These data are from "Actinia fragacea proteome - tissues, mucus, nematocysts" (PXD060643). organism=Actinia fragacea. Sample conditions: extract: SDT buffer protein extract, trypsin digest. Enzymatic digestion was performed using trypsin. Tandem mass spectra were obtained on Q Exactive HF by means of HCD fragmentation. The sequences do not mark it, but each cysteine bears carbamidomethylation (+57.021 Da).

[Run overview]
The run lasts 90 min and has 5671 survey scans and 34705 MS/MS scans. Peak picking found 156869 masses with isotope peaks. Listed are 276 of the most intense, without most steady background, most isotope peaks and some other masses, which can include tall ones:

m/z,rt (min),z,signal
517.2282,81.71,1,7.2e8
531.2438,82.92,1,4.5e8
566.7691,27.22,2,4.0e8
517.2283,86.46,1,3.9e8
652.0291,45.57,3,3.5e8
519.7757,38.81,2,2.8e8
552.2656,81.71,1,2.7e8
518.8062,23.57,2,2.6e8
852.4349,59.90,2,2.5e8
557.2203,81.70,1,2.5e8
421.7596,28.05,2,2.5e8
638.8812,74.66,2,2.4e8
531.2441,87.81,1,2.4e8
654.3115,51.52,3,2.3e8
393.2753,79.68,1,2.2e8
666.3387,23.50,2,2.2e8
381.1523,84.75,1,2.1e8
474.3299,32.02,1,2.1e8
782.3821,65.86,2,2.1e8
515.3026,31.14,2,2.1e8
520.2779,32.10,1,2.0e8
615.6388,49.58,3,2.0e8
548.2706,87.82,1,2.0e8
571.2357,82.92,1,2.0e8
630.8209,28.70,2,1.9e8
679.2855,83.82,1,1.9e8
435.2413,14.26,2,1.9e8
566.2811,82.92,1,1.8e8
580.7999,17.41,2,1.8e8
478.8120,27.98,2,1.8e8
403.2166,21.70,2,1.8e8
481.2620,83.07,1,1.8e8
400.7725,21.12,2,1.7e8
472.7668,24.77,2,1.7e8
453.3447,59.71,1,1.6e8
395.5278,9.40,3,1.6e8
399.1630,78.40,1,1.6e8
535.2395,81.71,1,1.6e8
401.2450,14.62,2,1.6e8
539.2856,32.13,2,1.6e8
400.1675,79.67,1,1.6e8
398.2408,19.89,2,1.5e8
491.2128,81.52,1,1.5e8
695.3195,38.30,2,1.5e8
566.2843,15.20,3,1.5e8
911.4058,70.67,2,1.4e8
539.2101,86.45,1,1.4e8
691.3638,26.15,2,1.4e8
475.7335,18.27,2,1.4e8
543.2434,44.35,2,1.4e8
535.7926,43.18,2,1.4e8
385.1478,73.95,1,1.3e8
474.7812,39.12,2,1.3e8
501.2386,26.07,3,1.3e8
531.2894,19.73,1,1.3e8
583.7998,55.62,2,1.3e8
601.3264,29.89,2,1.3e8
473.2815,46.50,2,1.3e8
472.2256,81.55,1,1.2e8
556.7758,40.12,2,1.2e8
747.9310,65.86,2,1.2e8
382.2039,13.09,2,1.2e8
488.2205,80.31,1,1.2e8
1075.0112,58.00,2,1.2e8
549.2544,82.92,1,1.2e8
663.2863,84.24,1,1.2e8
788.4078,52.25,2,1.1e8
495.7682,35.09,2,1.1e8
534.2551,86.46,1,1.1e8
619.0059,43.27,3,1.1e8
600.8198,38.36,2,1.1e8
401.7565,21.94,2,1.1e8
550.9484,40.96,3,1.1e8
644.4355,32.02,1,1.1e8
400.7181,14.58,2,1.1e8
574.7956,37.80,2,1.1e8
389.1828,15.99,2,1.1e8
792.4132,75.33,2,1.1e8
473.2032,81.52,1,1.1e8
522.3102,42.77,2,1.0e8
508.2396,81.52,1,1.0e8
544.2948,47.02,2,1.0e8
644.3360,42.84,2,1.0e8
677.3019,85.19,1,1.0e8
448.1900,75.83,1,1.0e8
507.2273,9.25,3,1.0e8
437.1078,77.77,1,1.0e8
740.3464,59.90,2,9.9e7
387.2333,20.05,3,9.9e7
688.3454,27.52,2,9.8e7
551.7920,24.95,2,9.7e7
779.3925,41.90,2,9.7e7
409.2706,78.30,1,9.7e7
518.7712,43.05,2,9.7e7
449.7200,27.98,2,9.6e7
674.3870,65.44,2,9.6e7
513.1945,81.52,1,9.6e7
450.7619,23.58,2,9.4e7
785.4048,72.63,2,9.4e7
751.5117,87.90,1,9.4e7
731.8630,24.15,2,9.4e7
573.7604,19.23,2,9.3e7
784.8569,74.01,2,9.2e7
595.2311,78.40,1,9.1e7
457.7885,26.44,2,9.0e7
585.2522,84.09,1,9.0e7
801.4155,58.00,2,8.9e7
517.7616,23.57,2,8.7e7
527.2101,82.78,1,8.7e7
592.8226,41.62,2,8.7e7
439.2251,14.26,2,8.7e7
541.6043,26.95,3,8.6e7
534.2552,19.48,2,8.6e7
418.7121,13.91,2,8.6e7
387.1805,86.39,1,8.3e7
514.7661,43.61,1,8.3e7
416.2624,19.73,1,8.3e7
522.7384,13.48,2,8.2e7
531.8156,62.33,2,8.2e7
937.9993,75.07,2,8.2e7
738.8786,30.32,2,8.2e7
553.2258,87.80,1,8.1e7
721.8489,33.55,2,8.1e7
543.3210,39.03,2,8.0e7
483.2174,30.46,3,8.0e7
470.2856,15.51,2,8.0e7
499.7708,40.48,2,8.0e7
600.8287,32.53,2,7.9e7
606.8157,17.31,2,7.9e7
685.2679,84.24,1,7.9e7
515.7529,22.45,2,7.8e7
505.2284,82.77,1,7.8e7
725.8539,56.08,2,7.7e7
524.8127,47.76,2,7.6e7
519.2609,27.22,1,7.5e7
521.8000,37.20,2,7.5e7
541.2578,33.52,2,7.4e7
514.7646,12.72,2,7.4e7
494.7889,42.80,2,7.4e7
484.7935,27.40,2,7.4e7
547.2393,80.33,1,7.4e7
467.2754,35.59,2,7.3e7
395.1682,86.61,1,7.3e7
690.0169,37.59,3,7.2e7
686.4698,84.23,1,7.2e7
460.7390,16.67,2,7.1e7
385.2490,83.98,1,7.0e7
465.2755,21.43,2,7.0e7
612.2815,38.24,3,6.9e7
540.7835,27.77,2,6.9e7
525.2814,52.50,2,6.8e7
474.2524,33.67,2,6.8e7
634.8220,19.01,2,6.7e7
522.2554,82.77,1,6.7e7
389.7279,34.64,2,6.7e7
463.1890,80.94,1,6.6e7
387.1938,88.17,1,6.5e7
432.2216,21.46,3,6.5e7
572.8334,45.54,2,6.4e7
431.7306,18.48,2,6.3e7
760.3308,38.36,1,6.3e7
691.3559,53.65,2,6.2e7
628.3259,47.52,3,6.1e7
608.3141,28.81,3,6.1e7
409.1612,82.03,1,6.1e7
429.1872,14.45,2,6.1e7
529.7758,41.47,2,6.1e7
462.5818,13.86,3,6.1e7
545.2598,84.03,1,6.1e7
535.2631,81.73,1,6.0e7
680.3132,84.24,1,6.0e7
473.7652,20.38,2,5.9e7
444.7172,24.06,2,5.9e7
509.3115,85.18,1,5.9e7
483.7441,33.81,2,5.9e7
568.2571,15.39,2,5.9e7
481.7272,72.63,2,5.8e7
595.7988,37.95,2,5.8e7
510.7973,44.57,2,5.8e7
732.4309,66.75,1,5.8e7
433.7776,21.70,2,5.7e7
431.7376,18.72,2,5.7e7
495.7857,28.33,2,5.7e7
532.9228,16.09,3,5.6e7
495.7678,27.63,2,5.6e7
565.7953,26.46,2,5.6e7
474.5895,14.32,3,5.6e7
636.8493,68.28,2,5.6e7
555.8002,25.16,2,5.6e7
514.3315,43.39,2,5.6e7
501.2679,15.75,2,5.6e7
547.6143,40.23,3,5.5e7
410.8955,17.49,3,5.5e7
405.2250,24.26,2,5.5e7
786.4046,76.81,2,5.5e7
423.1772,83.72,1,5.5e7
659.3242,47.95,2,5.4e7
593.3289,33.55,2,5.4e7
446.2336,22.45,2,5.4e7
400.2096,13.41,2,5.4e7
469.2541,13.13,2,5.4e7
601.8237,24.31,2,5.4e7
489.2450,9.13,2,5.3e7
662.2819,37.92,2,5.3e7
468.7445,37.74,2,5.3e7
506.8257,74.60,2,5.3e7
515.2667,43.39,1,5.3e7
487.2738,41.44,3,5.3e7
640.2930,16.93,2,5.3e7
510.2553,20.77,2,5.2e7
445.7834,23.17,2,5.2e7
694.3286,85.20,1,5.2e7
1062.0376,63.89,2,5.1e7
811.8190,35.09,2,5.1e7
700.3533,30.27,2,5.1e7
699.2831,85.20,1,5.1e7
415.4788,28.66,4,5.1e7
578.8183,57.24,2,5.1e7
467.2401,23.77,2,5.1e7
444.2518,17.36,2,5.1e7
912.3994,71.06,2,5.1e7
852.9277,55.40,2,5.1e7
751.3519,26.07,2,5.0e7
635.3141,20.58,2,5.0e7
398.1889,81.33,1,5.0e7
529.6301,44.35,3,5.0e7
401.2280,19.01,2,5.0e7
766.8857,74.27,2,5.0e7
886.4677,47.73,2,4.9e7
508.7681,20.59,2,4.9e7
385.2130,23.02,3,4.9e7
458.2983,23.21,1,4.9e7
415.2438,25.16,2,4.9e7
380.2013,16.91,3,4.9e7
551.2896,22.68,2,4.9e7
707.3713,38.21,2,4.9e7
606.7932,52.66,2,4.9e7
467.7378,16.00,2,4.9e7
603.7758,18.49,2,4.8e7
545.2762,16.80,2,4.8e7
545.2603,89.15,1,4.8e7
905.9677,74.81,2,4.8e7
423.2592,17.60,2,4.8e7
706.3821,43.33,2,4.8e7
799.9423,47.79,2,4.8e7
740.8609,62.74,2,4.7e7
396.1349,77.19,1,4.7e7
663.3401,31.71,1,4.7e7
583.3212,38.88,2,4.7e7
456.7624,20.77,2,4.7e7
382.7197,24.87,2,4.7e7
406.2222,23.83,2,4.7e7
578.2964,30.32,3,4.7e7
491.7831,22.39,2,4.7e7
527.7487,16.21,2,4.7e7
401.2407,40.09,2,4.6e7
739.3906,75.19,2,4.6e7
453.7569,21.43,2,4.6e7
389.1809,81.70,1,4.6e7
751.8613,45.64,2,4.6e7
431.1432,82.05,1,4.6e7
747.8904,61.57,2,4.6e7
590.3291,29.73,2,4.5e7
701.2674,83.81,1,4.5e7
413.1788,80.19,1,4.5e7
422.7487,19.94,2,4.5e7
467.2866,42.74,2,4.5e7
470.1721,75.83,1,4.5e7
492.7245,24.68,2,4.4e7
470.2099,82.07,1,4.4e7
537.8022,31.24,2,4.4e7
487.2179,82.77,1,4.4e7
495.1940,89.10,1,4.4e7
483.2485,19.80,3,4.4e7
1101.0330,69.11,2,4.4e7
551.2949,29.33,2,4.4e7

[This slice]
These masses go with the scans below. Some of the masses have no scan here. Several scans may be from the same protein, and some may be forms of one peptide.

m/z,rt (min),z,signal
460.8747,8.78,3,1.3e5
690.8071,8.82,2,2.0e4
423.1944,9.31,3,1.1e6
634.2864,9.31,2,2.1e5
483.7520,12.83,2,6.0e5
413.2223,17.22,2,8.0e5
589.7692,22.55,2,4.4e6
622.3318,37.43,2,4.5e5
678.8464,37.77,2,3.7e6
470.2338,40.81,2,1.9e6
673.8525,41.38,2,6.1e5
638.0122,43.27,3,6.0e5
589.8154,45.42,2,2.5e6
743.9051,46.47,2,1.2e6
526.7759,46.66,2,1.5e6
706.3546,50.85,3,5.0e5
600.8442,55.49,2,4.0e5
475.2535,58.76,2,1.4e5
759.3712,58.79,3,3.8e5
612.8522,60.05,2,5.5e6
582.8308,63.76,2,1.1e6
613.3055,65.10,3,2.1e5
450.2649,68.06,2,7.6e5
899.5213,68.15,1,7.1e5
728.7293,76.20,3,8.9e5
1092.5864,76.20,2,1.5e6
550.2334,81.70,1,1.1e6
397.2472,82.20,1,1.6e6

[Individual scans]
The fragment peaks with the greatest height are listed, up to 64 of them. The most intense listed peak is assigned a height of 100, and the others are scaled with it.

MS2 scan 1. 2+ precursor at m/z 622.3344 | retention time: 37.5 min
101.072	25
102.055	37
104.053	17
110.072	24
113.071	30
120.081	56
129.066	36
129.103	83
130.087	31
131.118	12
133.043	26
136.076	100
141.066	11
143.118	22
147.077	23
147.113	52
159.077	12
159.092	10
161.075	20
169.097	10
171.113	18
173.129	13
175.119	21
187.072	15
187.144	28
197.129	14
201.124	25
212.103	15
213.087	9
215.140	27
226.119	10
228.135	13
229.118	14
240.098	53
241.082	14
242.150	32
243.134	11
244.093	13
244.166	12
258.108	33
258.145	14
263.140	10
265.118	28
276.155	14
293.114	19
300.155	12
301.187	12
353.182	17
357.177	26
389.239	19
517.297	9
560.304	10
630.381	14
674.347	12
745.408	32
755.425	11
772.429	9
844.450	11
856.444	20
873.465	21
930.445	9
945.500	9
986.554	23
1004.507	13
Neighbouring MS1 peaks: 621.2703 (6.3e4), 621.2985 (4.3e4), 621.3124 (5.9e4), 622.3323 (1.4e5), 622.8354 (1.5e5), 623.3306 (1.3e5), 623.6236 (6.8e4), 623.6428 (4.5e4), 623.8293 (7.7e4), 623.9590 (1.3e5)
Ranking:
* EQLQDLQLEK: 99%
Source protein: Dynactin subunit 2-B-like (LOC116301145, A0A6P8IH23, Actinia tenebrosa)
Peak assignments: immonium Q 101.072 | a1 102.055 | y1-H2O 129.103 | y1-NH3 130.087 | y1 147.113 | b2-H2O 240.098 | b2-NH3 241.082 | b2 258.108 | y2-H2O 258.145 | y2 276.155 | b3-H2O 353.182 | internal LQD 357.177 | y3 389.239 | y4 517.297 | y5 630.381 | y6 745.408 | y7-NH3 856.444 | y7 873.465 | y8 986.554

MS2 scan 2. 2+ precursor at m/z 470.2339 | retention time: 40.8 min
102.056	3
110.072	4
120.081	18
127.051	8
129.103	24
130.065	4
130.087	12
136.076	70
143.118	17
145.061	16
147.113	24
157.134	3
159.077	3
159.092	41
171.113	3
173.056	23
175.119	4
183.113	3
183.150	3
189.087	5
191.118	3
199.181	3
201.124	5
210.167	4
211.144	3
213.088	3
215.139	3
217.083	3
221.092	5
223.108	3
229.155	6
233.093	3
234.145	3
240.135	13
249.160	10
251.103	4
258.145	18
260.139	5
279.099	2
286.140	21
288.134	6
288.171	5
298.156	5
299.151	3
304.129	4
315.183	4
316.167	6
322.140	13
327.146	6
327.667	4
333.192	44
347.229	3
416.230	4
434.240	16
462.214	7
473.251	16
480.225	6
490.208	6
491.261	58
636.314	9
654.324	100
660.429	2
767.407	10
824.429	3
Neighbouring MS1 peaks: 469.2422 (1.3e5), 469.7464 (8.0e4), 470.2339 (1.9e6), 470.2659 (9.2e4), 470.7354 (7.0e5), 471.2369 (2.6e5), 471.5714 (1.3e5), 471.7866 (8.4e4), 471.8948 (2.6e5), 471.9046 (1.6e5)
Ranking:
* DGLYGTWK: 99%
Source protein: 60S ribosomal protein L4-like (LOC116300912, A0A6P8IGA8, Actinia tenebrosa)
Peak assignments: y1-H2O 129.103 | y1-NH3 130.087 | immonium Y 136.076 | internal GL-CO 143.118 | a2 145.061 | y1 147.113 | internal GT 159.077 | immonium W 159.092 | internal GL 171.113 | b2 173.056 | internal YG 221.092 | a3 258.145 | internal TW-CO 260.139 | b3 286.140 | internal TW 288.134 | internal YGT-H2O 304.129 | y2-H2O 315.183 | y2-NH3 316.167 | internal YGT 322.140 | y5²⁺ 327.667 | y2 333.192 | y3-H2O 416.230 | y3 434.240 | y4-H2O 473.251 | y4 491.261 | y5-H2O 636.314 | y5 654.324 | y6 767.407 | y7 824.429

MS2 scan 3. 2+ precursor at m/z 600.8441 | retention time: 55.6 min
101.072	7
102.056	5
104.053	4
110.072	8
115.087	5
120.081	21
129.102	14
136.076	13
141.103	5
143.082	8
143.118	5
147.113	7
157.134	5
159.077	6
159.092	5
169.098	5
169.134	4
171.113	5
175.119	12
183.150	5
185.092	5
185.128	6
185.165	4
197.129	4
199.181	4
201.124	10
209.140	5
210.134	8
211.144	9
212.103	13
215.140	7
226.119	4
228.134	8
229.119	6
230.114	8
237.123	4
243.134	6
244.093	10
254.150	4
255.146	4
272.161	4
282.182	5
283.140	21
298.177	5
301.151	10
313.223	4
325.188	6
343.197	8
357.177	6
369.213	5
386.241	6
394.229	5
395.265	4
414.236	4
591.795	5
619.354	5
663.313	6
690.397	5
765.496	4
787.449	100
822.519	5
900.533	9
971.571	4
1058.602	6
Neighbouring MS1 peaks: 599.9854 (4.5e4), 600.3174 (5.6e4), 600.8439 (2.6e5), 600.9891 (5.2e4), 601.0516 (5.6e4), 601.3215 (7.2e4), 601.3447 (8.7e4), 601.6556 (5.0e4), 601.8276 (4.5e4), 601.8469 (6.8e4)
Ranking:
* AASALPALIMSR: 99%
Source protein: 60S ribosomal protein L4-like (LOC116300912, A0A6P8IGA8, Actinia tenebrosa)
Peak assignments: immonium M 104.053 | a2 115.087 | internal PA-CO 141.103 | b2 143.082 | internal AL-CO 157.134 | internal AS 159.077 | internal PA 169.098 | y1 175.119 | internal LP-CO 183.150 | internal AL 185.128 | internal LP 211.144 | b3-H2O 212.103 | b3 230.114 | internal SAL-H2O 254.150 | internal SAL 272.161 | internal ALP 282.182 | b4-H2O 283.140 | b4 301.151 | internal ASAL 343.197 | internal SALP 369.213 | a5 386.241 | y7²⁺ 394.229 | internal LPAL 395.265 | b5 414.236 | y5 619.354 | y6 690.397 | y7 787.449 | y8 900.533 | y9 971.571 | y10 1058.602

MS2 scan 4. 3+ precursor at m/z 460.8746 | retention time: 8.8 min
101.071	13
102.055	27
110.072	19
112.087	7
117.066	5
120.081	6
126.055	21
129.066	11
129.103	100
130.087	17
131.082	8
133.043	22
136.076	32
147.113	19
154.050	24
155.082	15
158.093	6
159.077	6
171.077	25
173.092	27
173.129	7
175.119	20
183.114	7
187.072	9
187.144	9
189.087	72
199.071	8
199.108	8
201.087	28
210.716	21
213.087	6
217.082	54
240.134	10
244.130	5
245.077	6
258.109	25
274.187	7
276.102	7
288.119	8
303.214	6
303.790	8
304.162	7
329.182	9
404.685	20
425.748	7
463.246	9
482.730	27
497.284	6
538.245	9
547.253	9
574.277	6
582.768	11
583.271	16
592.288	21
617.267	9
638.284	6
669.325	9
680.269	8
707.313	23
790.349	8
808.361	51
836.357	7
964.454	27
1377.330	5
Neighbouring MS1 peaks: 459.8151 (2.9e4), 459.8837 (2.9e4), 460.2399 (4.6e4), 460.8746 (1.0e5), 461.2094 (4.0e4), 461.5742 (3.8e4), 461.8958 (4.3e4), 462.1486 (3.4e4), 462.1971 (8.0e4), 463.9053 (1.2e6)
Ranking:
* SEAEGVTDECRK: 99%
Source protein: Cytochrome c oxidase assembly factor 5 (LOC116306734, A0A6P8IZT1, Actinia tenebrosa)
Peak assignments: immonium E 102.055 | immonium R-NH3 112.087 | y1-H2O 129.103 | y1-NH3 130.087 | immonium C(cam) 133.043 | y1 147.113 | a2 189.087 | b2-H2O 199.071 | b2 217.082 | internal AEG 258.109 | b3 288.119 | y2 303.214 | y6²⁺ 404.685 | y3 463.246 | y8²⁺ 482.730 | y9-H2O²⁺ 538.245 | y9²⁺ 547.253 | y4-H2O 574.277 | y10²⁺ 582.768 | y4 592.288 | y11-H2O²⁺ 638.284 | y5 707.313 | y6-H2O 790.349 | y6 808.361 | y8 964.454

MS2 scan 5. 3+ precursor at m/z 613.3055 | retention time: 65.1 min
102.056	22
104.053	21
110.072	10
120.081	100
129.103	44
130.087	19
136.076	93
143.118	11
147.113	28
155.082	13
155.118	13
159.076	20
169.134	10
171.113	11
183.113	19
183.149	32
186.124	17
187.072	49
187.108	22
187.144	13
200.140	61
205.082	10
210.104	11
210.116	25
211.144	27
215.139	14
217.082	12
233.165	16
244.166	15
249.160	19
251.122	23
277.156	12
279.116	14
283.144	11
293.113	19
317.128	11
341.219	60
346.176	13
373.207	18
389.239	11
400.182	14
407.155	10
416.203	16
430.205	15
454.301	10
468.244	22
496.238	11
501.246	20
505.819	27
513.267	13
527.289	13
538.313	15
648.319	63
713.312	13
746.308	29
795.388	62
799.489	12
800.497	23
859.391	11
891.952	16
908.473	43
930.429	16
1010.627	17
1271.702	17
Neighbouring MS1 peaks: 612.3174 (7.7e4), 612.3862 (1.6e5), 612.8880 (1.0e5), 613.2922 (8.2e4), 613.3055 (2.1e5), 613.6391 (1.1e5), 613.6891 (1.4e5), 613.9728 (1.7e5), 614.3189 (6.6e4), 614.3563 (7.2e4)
Ranking:
* DWKDSNLALFGSDLEK: 50%
* DWKDSNLALFGSDIEK: 50%
Leucine and isoleucine cannot be told apart here.
Source protein: Gelsolin-like protein 1 (LOC116300251, A0A6P8IEX9, Actinia tenebrosa)
Peak assignments for the leading candidate: immonium E 102.056 | immonium F 120.081 | y1-H2O 129.103 | y1-NH3 130.087 | y1 147.113 | y3 389.239 | internal FGSD 407.155 | b3 430.205 | y6 648.319 | b6 746.308 | y7 795.388 | b7 859.391 | y8 908.473 | b8 930.429

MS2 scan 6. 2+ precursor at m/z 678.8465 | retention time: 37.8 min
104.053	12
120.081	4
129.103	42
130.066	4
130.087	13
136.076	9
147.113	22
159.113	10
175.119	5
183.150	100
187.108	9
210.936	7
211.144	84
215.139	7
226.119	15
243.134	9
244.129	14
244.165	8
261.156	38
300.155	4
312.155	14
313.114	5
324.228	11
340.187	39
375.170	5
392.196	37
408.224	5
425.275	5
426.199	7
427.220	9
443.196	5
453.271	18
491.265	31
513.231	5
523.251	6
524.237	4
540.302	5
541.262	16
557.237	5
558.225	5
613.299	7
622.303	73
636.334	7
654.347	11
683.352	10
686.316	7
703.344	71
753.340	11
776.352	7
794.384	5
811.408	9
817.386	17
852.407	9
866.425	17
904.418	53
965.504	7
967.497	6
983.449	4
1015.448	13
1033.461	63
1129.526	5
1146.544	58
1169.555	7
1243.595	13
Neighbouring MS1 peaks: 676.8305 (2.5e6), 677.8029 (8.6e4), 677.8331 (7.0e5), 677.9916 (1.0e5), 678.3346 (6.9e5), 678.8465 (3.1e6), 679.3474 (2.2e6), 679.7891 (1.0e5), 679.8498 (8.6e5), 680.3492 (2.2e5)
Ranking:
* LPLESNPDVMNK: 99%
Source protein: Ubiquitin carboxyl-terminal hydrolase (LOC116287341, A0A6P8H347, Actinia tenebrosa)
Peak assignments: immonium M 104.053 | y1-H2O 129.103 | y1-NH3 130.087 | y1 147.113 | a2 183.150 | b2 211.144 | internal LE-CO 215.139 | internal LE 243.134 | y2-NH3 244.129 | y2 261.156 | internal PDV 312.155 | b3 324.228 | internal PLE 340.187 | y3-NH3 375.170 | y3 392.196 | a4 425.275 | internal NPDV 426.199 | internal PLES 427.220 | internal PDVM 443.196 | b4 453.271 | y4 491.265 | b5 540.302 | internal PLESN 541.262 | internal PDVMN 557.237 | y11-H2O²⁺ 613.299 | y11²⁺ 622.303 | b6-H2O 636.334 | b6 654.347 | y6-NH3 686.316 | y6 703.344 | y7 817.386 | b8 866.425 | y8 904.418 | y9-H2O 1015.448 | y9 1033.461 | y10-NH3 1129.526 | y10 1146.544 | y11 1243.595

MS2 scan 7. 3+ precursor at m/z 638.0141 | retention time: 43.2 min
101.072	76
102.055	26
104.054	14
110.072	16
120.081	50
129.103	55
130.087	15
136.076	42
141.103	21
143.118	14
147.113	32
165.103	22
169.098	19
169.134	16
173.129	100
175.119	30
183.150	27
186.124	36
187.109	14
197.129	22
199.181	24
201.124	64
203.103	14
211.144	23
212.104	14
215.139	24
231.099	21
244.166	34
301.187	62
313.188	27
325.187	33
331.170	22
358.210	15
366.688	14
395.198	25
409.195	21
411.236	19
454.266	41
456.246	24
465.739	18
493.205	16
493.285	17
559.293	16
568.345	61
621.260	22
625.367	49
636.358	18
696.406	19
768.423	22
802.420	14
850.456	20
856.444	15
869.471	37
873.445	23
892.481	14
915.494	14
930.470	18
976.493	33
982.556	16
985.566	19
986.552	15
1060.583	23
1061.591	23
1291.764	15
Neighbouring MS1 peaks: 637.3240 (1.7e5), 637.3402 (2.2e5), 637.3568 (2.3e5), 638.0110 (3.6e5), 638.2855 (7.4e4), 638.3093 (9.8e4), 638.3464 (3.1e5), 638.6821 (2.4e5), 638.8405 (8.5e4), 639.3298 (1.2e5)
Ranking:
* VAPEEHPGLLTEAPLNPK: 75%
Peak assignments: immonium E 102.055 | immonium H 110.072 | y1-H2O 129.103 | y1-NH3 130.087 | a2 143.118 | y1 147.113 | y2 244.166 | internal PLN 325.187 | y3 358.210 | b8²⁺ 409.195 | y4-NH3 454.266 | b9²⁺ 465.739 | internal PEEH 493.205 | y5 568.345 | y12²⁺ 625.367 | y7 768.423 | y8 869.471 | b9 930.470 | y9 982.556

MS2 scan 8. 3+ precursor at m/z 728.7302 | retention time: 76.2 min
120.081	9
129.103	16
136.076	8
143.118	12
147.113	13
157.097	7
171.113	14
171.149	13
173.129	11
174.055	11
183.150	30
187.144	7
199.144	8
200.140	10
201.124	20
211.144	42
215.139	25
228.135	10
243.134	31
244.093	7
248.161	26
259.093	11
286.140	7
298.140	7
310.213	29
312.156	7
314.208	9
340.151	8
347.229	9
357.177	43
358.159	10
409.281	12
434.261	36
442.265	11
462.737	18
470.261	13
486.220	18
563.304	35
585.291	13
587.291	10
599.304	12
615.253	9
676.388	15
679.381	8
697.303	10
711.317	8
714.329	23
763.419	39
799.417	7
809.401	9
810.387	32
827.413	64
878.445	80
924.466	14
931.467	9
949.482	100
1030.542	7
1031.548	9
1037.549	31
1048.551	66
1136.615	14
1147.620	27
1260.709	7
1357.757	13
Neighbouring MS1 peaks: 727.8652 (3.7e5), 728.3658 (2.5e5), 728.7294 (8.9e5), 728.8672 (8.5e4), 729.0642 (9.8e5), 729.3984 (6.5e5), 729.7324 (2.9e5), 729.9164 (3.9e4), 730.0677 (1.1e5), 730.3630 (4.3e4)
Ranking:
* IENIEEVPLVVADSIESVTK: 99%
Source protein: 60S ribosomal protein L4-like (LOC116300912, A0A6P8IGA8, Actinia tenebrosa)
Peak assignments: y1-H2O 129.103 | internal VA-CO 143.118 | y1 147.113 | internal VA 171.113 | internal VV-CO 171.149 | internal SI-CO 173.129 | internal PL-CO 183.150 | internal VV 199.144 | internal NI-CO 200.140 | internal SI 201.124 | internal PL 211.144 | a2 215.139 | internal NI 228.135 | b2 243.134 | internal EN 244.093 | y2 248.161 | internal EE 259.093 | internal VAD 286.140 | internal VPL 310.213 | b3-NH3 340.151 | y3 347.229 | b3 357.177 | internal EEV 358.159 | internal VPLV 409.281 | y4 434.261 | a4 442.265 | b4 470.261 | internal ENIE 486.220 | y5 563.304 | b5 599.304 | y6 676.388 | y13²⁺ 679.381 | b6-NH3 711.317 | y7 763.419 | a7 799.417 | b7-H2O 809.401 | b7-NH3 810.387 | b7 827.413 | y8 878.445 | b8 924.466 | y9-H2O 931.467 | y9 949.482 | y10-H2O 1030.542 | y10-H2O 13C 1031.548 | b9 1037.549 | y10 1048.551 | b10 1136.615 | y11 1147.620 | y12 1260.709 | y13 1357.757

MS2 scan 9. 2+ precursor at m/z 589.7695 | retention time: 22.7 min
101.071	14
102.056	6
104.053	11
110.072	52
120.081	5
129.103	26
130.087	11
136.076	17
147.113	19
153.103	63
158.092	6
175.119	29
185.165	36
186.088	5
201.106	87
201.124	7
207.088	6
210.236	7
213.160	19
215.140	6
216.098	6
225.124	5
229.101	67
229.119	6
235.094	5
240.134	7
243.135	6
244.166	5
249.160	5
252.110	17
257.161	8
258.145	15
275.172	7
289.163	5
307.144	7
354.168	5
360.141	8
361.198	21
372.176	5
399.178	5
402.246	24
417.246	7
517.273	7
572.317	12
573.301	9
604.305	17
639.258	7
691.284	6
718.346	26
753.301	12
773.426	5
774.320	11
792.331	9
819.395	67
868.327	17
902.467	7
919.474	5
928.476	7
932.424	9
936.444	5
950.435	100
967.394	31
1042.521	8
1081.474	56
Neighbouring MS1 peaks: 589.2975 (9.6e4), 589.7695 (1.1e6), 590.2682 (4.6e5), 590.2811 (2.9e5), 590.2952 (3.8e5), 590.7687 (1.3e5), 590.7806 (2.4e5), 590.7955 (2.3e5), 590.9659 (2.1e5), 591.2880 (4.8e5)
Ranking:
* PMMTNSDLNR: 99%
Source protein: 60S ribosomal protein L4-like (LOC116300912, A0A6P8IGA8, Actinia tenebrosa)
Peak assignments: immonium M 104.053 | y1-NH3 158.092 | y1 175.119 | a2 201.106 | internal DL-CO 201.124 | internal TN 216.098 | b2 229.101 | internal DL 229.119 | y2 289.163 | b3 360.141 | y3 402.246 | y4 517.273 | y5 604.305 | y6 718.346 | y7 819.395 | y8-H2O 932.424 | y8 950.435 | y9 1081.474

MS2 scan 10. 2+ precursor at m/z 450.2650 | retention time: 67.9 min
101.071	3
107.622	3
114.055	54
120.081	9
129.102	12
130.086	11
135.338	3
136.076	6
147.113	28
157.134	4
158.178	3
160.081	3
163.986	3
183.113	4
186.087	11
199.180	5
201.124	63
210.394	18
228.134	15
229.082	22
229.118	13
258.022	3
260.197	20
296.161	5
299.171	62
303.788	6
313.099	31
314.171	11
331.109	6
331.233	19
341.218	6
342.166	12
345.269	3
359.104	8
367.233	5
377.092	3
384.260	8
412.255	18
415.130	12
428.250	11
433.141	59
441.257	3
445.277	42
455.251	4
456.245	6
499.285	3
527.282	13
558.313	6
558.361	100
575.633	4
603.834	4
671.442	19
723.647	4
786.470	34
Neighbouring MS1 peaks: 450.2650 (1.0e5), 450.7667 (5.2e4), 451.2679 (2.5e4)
Ranking:
* [+42.0106]-ADIINAIK: 99%
Source protein: Myotrophin-like (LOC116307124, A0A6P8J7R4, Actinia tenebrosa)
Peak assignments: b1 114.055 | y1-H2O 129.102 | y1-NH3 130.086 | y1 147.113 | internal NA 186.087 | internal DI-CO 201.124 | internal IN 228.134 | b2 229.082 | internal DI 229.118 | y2 260.197 | internal INA 299.171 | a3 314.171 | y3 331.233 | internal IIN 341.218 | b3 342.166 | internal IINA 412.255 | y4-NH3 428.250 | precursor-H2O²⁺ 441.257 | y4 445.277 | b4 455.251 | internal DIIN 456.245 | y5 558.361 | y6 671.442 | y7 786.470

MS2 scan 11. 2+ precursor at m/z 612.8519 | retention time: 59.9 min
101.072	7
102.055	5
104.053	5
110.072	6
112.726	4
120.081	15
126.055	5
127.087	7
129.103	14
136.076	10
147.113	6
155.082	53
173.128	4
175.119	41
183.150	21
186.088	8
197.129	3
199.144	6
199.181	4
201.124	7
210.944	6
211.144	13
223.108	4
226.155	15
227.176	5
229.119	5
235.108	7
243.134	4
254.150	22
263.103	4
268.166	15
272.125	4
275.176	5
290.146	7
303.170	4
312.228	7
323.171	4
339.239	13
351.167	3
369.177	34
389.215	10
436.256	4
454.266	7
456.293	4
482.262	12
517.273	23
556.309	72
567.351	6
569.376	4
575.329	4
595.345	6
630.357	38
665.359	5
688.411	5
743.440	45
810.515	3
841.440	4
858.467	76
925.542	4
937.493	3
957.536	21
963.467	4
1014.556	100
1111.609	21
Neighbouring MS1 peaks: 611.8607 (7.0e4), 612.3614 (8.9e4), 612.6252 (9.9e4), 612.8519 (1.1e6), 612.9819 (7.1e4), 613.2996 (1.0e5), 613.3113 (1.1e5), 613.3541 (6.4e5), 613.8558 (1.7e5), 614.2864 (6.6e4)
Ranking:
* LPGVDLLQVDR: 99%
Source protein: 60S ribosomal protein L4-like (LOC116300912, A0A6P8IGA8, Actinia tenebrosa)
Peak assignments: immonium Q 101.072 | internal PG-CO 127.087 | internal PG 155.082 | y1 175.119 | a2 183.150 | internal LL-CO 199.181 | internal DL-CO 201.124 | b2 211.144 | internal LL 227.176 | internal DL 229.119 | internal PGV 254.150 | b3 268.166 | internal GVD 272.125 | y2 290.146 | internal PGVD 369.177 | y3 389.215 | a5 454.266 | b5 482.262 | y4 517.273 | y10²⁺ 556.309 | a6 567.351 | b6 595.345 | y5 630.357 | y6 743.440 | y7-NH3 841.440 | y7 858.467 | y8 957.536 | y9 1014.556 | y10 1111.609

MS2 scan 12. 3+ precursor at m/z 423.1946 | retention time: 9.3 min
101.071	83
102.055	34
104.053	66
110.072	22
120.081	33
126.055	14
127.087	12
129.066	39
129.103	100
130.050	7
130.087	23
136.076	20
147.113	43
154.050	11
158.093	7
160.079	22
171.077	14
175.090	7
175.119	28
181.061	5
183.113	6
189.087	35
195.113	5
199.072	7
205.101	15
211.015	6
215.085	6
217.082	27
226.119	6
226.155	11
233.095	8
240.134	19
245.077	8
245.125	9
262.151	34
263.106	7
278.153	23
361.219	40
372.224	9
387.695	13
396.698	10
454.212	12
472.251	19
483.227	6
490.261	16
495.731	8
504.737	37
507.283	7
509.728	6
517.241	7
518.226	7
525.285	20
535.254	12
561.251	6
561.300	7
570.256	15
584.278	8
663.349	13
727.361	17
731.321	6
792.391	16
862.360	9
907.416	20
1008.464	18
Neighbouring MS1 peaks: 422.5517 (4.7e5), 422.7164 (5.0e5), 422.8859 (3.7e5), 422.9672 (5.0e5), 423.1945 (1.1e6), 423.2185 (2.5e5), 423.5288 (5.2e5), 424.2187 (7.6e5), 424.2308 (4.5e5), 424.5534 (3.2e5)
Ranking:
* GAMTDEKQEMK: 99%
Source protein: Dynactin subunit 2-B-like (LOC116301145, A0A6P8IH23, Actinia tenebrosa)
Peak assignments: a2 101.071 | immonium E 102.055 | immonium M 104.053 | b2 129.066 | y1-H2O 129.103 | y1-NH3 130.087 | y1 147.113 | y2 278.153 | y6-H2O²⁺ 387.695 | y6²⁺ 396.698 | y7²⁺ 454.212 | y8-H2O²⁺ 495.731 | y8²⁺ 504.737 | y4-H2O 517.241 | y4-NH3 518.226 | y4 535.254 | y9-H2O²⁺ 561.251 | y9²⁺ 570.256 | y5 663.349 | y6 792.391 | y7 907.416 | y8 1008.464

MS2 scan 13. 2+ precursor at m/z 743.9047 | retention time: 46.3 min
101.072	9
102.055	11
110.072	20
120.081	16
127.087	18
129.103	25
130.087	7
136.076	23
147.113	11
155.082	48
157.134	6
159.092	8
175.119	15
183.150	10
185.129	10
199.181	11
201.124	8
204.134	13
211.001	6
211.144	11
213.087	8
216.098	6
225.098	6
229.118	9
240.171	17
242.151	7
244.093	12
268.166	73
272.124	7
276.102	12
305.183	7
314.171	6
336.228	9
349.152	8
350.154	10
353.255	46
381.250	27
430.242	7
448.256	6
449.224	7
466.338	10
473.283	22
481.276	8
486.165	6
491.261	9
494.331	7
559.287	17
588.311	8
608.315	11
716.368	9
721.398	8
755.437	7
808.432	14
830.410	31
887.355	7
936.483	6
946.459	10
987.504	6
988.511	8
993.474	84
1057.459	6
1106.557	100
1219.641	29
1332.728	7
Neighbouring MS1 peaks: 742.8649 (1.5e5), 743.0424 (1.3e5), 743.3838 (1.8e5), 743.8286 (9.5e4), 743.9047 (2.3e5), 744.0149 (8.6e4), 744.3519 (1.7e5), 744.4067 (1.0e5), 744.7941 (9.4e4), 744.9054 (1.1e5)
Ranking:
* GPLIIYNQDQGIR: 99%
Source protein: 60S ribosomal protein L4-like (LOC116300912, A0A6P8IGA8, Actinia tenebrosa)
Peak assignments: immonium Q 101.072 | a2 127.087 | immonium Y 136.076 | b2 155.082 | y1 175.119 | internal PL-CO 183.150 | internal PL 211.144 | internal QD-CO 216.098 | a3 240.171 | internal QD 244.093 | b3 268.166 | a4 353.255 | b4 381.250 | a5 466.338 | y4 473.283 | b5 494.331 | y5 588.311 | y6 716.368 | y7 830.410 | y8 993.474 | y9 1106.557 | y10 1219.641 | y11 1332.728

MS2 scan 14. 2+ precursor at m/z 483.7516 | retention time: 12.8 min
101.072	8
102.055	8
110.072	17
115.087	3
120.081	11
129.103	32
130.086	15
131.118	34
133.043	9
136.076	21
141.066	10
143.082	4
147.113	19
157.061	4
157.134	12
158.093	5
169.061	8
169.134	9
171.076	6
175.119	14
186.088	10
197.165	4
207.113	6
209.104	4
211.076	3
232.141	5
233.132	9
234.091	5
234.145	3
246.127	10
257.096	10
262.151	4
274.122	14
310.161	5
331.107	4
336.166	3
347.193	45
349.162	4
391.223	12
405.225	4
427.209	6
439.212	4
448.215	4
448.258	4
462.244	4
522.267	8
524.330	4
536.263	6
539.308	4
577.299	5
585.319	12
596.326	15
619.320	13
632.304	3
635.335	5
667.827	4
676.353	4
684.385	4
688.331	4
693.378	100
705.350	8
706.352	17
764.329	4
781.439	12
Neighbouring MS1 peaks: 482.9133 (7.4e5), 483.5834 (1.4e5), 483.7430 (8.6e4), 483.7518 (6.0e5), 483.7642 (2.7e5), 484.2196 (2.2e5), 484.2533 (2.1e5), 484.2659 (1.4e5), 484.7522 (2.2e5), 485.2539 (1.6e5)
Ranking:
* LCPGGHLGR: 99%
Source protein: 60S ribosomal protein L4-like (LOC116300912, A0A6P8IGA8, Actinia tenebrosa)
Peak assignments: immonium H 110.072 | immonium C(cam) 133.043 | y1-NH3 158.093 | y1 175.119 | y2 232.141 | y4-NH3²⁺ 233.132 | a2 246.127 | b2 274.122 | y7²⁺ 347.193 | internal PGGH 349.162 | y8²⁺ 427.209 | internal PGGHL 462.244 | y5 539.308 | y6 596.326 | y7-NH3 676.353 | y7 693.378

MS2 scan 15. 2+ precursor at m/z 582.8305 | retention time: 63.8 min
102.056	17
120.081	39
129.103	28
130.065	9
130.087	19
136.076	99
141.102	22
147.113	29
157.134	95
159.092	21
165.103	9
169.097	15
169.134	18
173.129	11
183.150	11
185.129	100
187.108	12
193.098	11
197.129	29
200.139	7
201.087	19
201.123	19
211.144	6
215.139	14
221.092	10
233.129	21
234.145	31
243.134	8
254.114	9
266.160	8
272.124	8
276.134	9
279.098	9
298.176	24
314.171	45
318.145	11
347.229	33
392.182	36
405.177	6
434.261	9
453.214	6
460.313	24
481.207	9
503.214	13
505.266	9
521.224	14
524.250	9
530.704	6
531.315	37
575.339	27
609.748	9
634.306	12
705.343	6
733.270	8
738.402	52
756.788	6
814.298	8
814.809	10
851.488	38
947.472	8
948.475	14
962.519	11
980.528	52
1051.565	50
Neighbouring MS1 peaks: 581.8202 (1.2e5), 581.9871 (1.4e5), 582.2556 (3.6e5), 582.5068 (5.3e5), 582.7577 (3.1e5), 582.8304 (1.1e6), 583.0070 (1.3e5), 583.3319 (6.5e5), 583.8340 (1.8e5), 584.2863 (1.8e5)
Ranking:
* IAELYDLLSK: 99%
Source protein: Dynactin subunit 2-B-like (LOC116301145, A0A6P8IH23, Actinia tenebrosa)
Peak assignments: immonium E 102.056 | y1-H2O 129.103 | y1-NH3 130.087 | immonium Y 136.076 | y1 147.113 | a2 157.134 | internal LS-CO 173.129 | b2 185.129 | internal AE 201.087 | internal LS 201.123 | internal EL-CO 215.139 | y2 234.145 | internal EL 243.134 | internal YD 279.098 | b3 314.171 | y3 347.229 | internal LYD 392.182 | y4 460.313 | internal LYDL 505.266 | internal ELYD 521.224 | y5 575.339 | b6 705.343 | y6 738.402 | y7 851.488 | y8-H2O 962.519 | y8 980.528 | y9 1051.565

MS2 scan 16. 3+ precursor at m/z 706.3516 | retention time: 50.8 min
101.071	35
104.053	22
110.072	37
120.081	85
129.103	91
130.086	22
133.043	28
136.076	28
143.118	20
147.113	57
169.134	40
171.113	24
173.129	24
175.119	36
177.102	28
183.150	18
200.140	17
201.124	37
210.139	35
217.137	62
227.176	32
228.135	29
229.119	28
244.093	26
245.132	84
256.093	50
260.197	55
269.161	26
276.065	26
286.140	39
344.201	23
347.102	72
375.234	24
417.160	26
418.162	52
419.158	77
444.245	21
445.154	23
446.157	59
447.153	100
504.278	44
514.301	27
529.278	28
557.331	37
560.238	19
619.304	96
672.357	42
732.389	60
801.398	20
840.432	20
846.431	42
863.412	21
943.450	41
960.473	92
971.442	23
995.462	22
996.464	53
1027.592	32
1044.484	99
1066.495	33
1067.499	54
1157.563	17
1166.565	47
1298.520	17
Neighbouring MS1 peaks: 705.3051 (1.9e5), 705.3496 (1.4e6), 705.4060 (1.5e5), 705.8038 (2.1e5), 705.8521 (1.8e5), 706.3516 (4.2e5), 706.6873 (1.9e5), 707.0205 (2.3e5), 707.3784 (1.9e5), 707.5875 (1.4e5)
Ranking:
* KSEVLDEQDINNLDESLR: 99%
Source protein: Gelsolin-like protein 1 (LOC116300251, A0A6P8IEX9, Actinia tenebrosa)
Peak assignments: immonium Q 101.071 | y1 175.119 | y3 375.234 | b4 444.245 | y4 504.278 | b5 557.331 | y5 619.304 | b6 672.357 | y6 732.389 | b7 801.398 | y7 846.431 | y8-NH3 943.450 | y8 960.473 | b9 1044.484 | b10 1157.563

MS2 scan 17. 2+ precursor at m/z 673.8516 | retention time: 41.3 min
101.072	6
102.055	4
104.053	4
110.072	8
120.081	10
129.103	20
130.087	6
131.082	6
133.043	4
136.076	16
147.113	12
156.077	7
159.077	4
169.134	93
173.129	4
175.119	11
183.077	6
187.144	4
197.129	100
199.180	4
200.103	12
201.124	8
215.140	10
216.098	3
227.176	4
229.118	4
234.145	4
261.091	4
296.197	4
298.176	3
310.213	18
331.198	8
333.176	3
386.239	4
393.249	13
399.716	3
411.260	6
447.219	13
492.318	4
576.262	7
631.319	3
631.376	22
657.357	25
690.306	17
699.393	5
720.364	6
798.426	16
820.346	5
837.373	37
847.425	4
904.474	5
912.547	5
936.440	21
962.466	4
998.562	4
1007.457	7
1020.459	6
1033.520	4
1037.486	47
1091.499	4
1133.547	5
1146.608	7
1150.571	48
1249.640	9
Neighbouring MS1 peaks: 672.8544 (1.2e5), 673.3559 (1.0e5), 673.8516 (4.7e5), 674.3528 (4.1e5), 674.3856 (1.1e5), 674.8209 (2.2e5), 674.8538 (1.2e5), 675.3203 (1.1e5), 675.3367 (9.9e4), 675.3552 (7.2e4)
Ranking:
* PVITVFNENGEK: 99%
Source protein: 60S ribosomal protein L4-like (LOC116300912, A0A6P8IGA8, Actinia tenebrosa)
Peak assignments: immonium E 102.055 | immonium F 120.081 | y1-H2O 129.103 | y1-NH3 130.087 | y1 147.113 | a2 169.134 | internal TV-CO 173.129 | internal IT-CO 187.144 | b2 197.129 | internal TV 201.124 | internal IT 215.140 | b3 310.213 | y3 333.176 | b4-H2O 393.249 | b4 411.260 | y4 447.219 | b5-H2O 492.318 | y5 576.262 | y6 690.306 | y7-NH3 820.346 | y7 837.373 | y8 936.440 | y9-NH3 1020.459 | y9 1037.486 | y10-NH3 1133.547 | y10 1150.571 | y11 1249.640

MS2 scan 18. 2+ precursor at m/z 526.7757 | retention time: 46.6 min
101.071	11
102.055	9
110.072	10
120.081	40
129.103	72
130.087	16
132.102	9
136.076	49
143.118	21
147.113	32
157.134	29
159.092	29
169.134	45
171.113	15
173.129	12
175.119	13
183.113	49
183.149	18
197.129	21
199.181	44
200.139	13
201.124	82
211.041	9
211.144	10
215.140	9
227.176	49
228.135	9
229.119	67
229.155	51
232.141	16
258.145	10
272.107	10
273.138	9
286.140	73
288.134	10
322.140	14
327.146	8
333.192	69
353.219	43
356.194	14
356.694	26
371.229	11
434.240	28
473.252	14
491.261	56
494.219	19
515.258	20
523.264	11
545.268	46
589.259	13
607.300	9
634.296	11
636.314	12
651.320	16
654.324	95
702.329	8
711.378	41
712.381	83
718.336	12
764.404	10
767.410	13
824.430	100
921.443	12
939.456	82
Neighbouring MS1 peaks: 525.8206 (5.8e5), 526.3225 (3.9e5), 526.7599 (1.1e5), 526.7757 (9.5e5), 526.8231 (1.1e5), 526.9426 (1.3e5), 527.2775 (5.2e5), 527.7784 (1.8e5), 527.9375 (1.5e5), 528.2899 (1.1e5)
Against scan 2, the neutral mass is about 113.08 Da heavier. The peaks in common include scan 2's y1, y2, y3, y4, y5, y6 and y7. Shifted by that mass: that scan's b2 to 286.140 (b3 here).
Ranking:
* LDGLYGTWK: 99%
Source protein: 60S ribosomal protein L4-like (LOC116300912, A0A6P8IGA8, Actinia tenebrosa)
Peak assignments: y1-H2O 129.103 | y1-NH3 130.087 | immonium Y 136.076 | internal GL-CO 143.118 | y1 147.113 | immonium W 159.092 | internal GL 171.113 | a2 201.124 | b2 229.119 | a3 258.145 | b3 286.140 | internal TW 288.134 | internal YGT 322.140 | y2 333.192 | y3 434.240 | y4-H2O 473.252 | y4 491.261 | y5-H2O 636.314 | y5 654.324 | y6 767.410 | y7 824.430 | y8-H2O 921.443 | y8 939.456

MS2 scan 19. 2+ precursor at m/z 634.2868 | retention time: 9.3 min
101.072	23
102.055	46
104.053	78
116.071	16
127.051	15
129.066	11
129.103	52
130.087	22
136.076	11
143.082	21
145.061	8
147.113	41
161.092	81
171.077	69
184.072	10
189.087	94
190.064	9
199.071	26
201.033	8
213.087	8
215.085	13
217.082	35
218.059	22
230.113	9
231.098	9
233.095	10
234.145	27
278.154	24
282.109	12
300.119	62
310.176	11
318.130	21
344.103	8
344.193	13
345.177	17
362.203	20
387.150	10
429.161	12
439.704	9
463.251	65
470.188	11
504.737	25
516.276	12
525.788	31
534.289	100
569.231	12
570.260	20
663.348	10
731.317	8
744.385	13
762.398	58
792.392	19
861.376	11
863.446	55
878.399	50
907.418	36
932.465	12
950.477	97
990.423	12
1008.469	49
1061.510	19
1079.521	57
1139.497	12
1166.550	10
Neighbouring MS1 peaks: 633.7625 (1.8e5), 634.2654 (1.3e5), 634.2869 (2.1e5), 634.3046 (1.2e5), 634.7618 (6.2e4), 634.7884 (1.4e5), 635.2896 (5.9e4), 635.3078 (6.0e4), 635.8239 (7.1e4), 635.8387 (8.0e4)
The same neutral mass as scan 12, at another charge and at about the same time. Recurring here: scan 12's y1, y2, y5, y6, y7, y8, y8²⁺ and y9²⁺.
Ranking:
* GAMTDEKQEMK: 99%
Source protein: Dynactin subunit 2-B-like (LOC116301145, A0A6P8IH23, Actinia tenebrosa)
Peak assignments: a2 101.072 | immonium E 102.055 | immonium M 104.053 | b2 129.066 | y1-H2O 129.103 | y1-NH3 130.087 | y1 147.113 | y2 278.154 | y8²⁺ 504.737 | y9²⁺ 570.260 | y5 663.348 | y6 792.392 | b8 861.376 | y7 907.418 | b9 990.423 | y8 1008.469 | y9 1139.497

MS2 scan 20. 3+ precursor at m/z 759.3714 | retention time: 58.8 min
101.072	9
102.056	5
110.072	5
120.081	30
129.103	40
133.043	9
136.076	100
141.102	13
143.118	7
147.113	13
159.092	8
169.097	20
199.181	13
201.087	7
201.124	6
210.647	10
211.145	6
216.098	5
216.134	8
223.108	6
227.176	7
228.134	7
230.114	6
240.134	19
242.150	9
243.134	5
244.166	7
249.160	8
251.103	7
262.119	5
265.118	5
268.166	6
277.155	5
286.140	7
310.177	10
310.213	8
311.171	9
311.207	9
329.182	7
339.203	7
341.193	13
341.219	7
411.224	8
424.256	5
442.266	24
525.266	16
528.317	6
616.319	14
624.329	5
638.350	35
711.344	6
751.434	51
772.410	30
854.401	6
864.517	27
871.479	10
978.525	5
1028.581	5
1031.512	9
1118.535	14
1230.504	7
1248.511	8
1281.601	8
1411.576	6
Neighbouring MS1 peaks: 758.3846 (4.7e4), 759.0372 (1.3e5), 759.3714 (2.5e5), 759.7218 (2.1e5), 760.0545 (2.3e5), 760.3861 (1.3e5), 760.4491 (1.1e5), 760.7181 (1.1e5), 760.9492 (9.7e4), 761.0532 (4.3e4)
Ranking:
* SKYGQFYDGDSYIILNTYK isolated at M+1: 99%
Source protein: Gelsolin-like protein 1 (LOC116300251, A0A6P8IEX9, Actinia tenebrosa)
Peak assignments: immonium Q 101.072 | immonium F 120.081 | y1-H2O 129.103 | immonium Y 136.076 | y1 147.113 | internal II-CO 199.181 | internal NT 216.098 | b2 216.134 | internal SY-CO 223.108 | internal II 227.176 | internal LN 228.134 | internal YI-CO 249.160 | internal SY 251.103 | internal TY 265.118 | internal YI 277.155 | y2 310.177 | internal LNT-H2O 311.171 | internal LNT 329.182 | internal ILN 341.219 | y3 411.224 | internal ILNT 442.266 | y4 525.266 | y5 638.350 | b6 711.344 | y6 751.434 | y7 864.517 | b11-H2O 1230.504 | b11 1248.511 | b12 1411.576

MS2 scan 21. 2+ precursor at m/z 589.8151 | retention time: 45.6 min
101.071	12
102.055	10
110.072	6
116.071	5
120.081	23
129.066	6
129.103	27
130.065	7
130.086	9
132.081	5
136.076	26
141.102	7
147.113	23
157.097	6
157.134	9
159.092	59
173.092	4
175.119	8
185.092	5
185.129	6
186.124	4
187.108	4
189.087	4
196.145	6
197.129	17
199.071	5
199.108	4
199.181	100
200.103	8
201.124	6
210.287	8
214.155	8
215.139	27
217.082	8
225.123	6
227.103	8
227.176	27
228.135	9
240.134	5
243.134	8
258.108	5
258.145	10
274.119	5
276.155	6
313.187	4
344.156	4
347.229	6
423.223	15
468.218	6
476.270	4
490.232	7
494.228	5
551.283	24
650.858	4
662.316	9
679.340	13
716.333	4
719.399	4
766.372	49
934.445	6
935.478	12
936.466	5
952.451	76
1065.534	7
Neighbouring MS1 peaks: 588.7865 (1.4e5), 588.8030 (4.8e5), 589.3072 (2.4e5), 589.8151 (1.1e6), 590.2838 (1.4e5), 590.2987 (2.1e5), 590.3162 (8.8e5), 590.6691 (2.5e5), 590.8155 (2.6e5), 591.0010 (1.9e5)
Ranking:
* IIWSQGAFEK: 99%
Source protein: 60S ribosomal protein L4-like (LOC116300912, A0A6P8IGA8, Actinia tenebrosa)
Peak assignments: immonium Q 101.071 | immonium E 102.055 | immonium F 120.081 | internal GA 129.066 | y1-H2O 129.103 | y1-NH3 130.086 | y1 147.113 | immonium W 159.092 | a2 199.181 | b2 227.176 | y2-H2O 258.145 | internal WS 274.119 | y2 276.155 | internal SQGA 344.156 | y3 423.223 | y8-NH3²⁺ 468.218 | y5 551.283 | y6-NH3 662.316 | y6 679.340 | y7 766.372 | y8-H2O 934.445 | y8 952.451 | y9 1065.534

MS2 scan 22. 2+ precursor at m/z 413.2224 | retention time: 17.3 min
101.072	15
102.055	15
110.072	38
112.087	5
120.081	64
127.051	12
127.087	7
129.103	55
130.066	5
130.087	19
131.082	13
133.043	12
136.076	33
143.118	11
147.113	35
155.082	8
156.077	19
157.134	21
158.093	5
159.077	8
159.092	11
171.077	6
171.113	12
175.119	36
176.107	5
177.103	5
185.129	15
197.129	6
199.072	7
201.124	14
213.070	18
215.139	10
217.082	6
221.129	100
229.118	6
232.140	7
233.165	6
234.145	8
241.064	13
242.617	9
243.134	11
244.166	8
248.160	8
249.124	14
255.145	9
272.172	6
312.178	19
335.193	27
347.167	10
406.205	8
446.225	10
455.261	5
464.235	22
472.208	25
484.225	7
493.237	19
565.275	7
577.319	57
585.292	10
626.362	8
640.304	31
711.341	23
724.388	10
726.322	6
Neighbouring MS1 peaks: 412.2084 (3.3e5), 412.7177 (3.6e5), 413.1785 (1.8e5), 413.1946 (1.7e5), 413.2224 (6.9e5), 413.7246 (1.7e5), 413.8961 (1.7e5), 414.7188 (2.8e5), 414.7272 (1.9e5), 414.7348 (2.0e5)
Ranking:
* TFIESTK: 99%
Source protein: Ubiquitin carboxyl-terminal hydrolase (LOC116287341, A0A6P8H347, Actinia tenebrosa)
Peak assignments: immonium E 102.055 | immonium F 120.081 | y1-H2O 129.103 | y1-NH3 130.087 | y1 147.113 | a2 221.129 | y2 248.160 | b2 249.124 | y3 335.193 | y4-H2O 446.225 | y4 464.235 | y5 577.319 | y6 724.388

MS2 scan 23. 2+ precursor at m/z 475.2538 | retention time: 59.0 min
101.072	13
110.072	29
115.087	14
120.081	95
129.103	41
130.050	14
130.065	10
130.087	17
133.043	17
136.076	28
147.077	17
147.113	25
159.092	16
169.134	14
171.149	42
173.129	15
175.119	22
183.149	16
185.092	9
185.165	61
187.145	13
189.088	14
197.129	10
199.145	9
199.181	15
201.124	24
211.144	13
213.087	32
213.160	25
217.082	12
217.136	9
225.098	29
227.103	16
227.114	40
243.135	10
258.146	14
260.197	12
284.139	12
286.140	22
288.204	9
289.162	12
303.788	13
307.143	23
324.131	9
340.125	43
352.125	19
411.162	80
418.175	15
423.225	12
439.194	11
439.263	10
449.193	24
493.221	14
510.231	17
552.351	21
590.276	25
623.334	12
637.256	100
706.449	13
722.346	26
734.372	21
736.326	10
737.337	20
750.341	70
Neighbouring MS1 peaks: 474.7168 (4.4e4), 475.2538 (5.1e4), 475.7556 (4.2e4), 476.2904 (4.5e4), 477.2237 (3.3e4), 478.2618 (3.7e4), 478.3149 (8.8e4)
Ranking:
* LVFPWCK: 85%
Source protein: Uncharacterized protein LOC116302494 (LOC116302494, A0A6P8IM22, Actinia tenebrosa)
Peak assignments: immonium F 120.081 | y1-H2O 129.103 | y1-NH3 130.087 | immonium C(cam) 133.043 | y1 147.113 | immonium W 159.092 | a2 185.165 | b2 213.160 | y2 307.143 | y3 493.221 | y4 590.276 | y5 737.337

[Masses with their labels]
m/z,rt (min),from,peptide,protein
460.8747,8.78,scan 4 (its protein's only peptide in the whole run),SEAEGVTDECRK,Cytochrome c oxidase assembly factor 5 (A0A6P8IZT1) (rests on one peptide)
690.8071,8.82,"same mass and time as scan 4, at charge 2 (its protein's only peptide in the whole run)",SEAEGVTDECRK,Cytochrome c oxidase assembly factor 5 (A0A6P8IZT1) (rests on one peptide)
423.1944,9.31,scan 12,GAMTDEKQEMK,Dynactin subunit 2-B-like (A0A6P8IH23)
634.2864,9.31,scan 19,GAMTDEKQEMK,Dynactin subunit 2-B-like (A0A6P8IH23)
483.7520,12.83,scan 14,LCPGGHLGR,60S ribosomal protein L4-like (A0A6P8IGA8)
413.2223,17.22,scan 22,TFIESTK,Ubiquitin carboxyl-terminal hydrolase (A0A6P8H347)
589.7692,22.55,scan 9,PMMTNSDLNR,60S ribosomal protein L4-like (A0A6P8IGA8)
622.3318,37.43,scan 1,EQLQDLQLEK,Dynactin subunit 2-B-like (A0A6P8IH23)
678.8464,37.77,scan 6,LPLESNPDVMNK,Ubiquitin carboxyl-terminal hydrolase (A0A6P8H347)
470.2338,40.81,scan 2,DGLYGTWK,60S ribosomal protein L4-like (A0A6P8IGA8)
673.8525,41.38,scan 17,PVITVFNENGEK,60S ribosomal protein L4-like (A0A6P8IGA8)
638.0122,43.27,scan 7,VAPEEHPGLLTEAPLNPK (uncertain),-
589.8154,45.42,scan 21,IIWSQGAFEK,60S ribosomal protein L4-like (A0A6P8IGA8)
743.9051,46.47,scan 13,GPLIIYNQDQGIR,60S ribosomal protein L4-like (A0A6P8IGA8)
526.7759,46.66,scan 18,LDGLYGTWK,60S ribosomal protein L4-like (A0A6P8IGA8)
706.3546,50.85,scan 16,KSEVLDEQDINNLDESLR,Gelsolin-like protein 1 (A0A6P8IEX9)
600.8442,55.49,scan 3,AASALPALIMSR,60S ribosomal protein L4-like (A0A6P8IGA8)
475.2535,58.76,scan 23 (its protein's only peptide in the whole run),LVFPWCK,Uncharacterized protein LOC116302494 (A0A6P8IM22) (rests on one peptide)
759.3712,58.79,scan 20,SKYGQFYDGDSYIILNTYK isolated at M+1,Gelsolin-like protein 1 (A0A6P8IEX9)
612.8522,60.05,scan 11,LPGVDLLQVDR,60S ribosomal protein L4-like (A0A6P8IGA8)
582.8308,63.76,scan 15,IAELYDLLSK,Dynactin subunit 2-B-like (A0A6P8IH23)
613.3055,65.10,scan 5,DWKDSNLALFGSDLEK (I or L uncertain),Gelsolin-like protein 1 (A0A6P8IEX9)
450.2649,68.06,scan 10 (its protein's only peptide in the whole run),[+42.0106]-ADIINAIK,Myotrophin-like (A0A6P8J7R4) (rests on one peptide)
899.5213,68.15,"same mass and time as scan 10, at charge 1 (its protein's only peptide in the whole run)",[+42.0106]-ADIINAIK,Myotrophin-like (A0A6P8J7R4) (rests on one peptide)
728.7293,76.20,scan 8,IENIEEVPLVVADSIESVTK,60S ribosomal protein L4-like (A0A6P8IGA8)
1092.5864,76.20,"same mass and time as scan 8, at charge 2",IENIEEVPLVVADSIESVTK,60S ribosomal protein L4-like (A0A6P8IGA8)
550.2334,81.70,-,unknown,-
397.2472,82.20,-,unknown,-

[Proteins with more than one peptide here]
- Scans 1, 12, 15 and 19: 3 peptides of Dynactin subunit 2-B-like (LOC116301145, A0A6P8IH23, Actinia tenebrosa). These scans cover residues 123-133, 148-157 and 308-317 of its 405 residues.
- Scans 2, 3, 8, 9, 11, 13, 14, 17, 18 and 21: 10 peptides of 60S ribosomal protein L4-like (LOC116300912, A0A6P8IGA8, Actinia tenebrosa). These scans cover residues 5-16, 127-138, 142-161, 204-216, 222-232, 238-246, 248-266 and 280-289 of its 359 residues.
- Scans 5, 16 and 20: 3 peptides of Gelsolin-like protein 1 (LOC116300251, A0A6P8IEX9, Actinia tenebrosa). These scans cover residues 11-26, 64-82 and 237-254 of its 369 residues.
- Scans 6 and 22: 2 peptides of Ubiquitin carboxyl-terminal hydrolase (LOC116287341, A0A6P8H347, Actinia tenebrosa). These scans cover residues 8-19 and 121-127 of its 230 residues.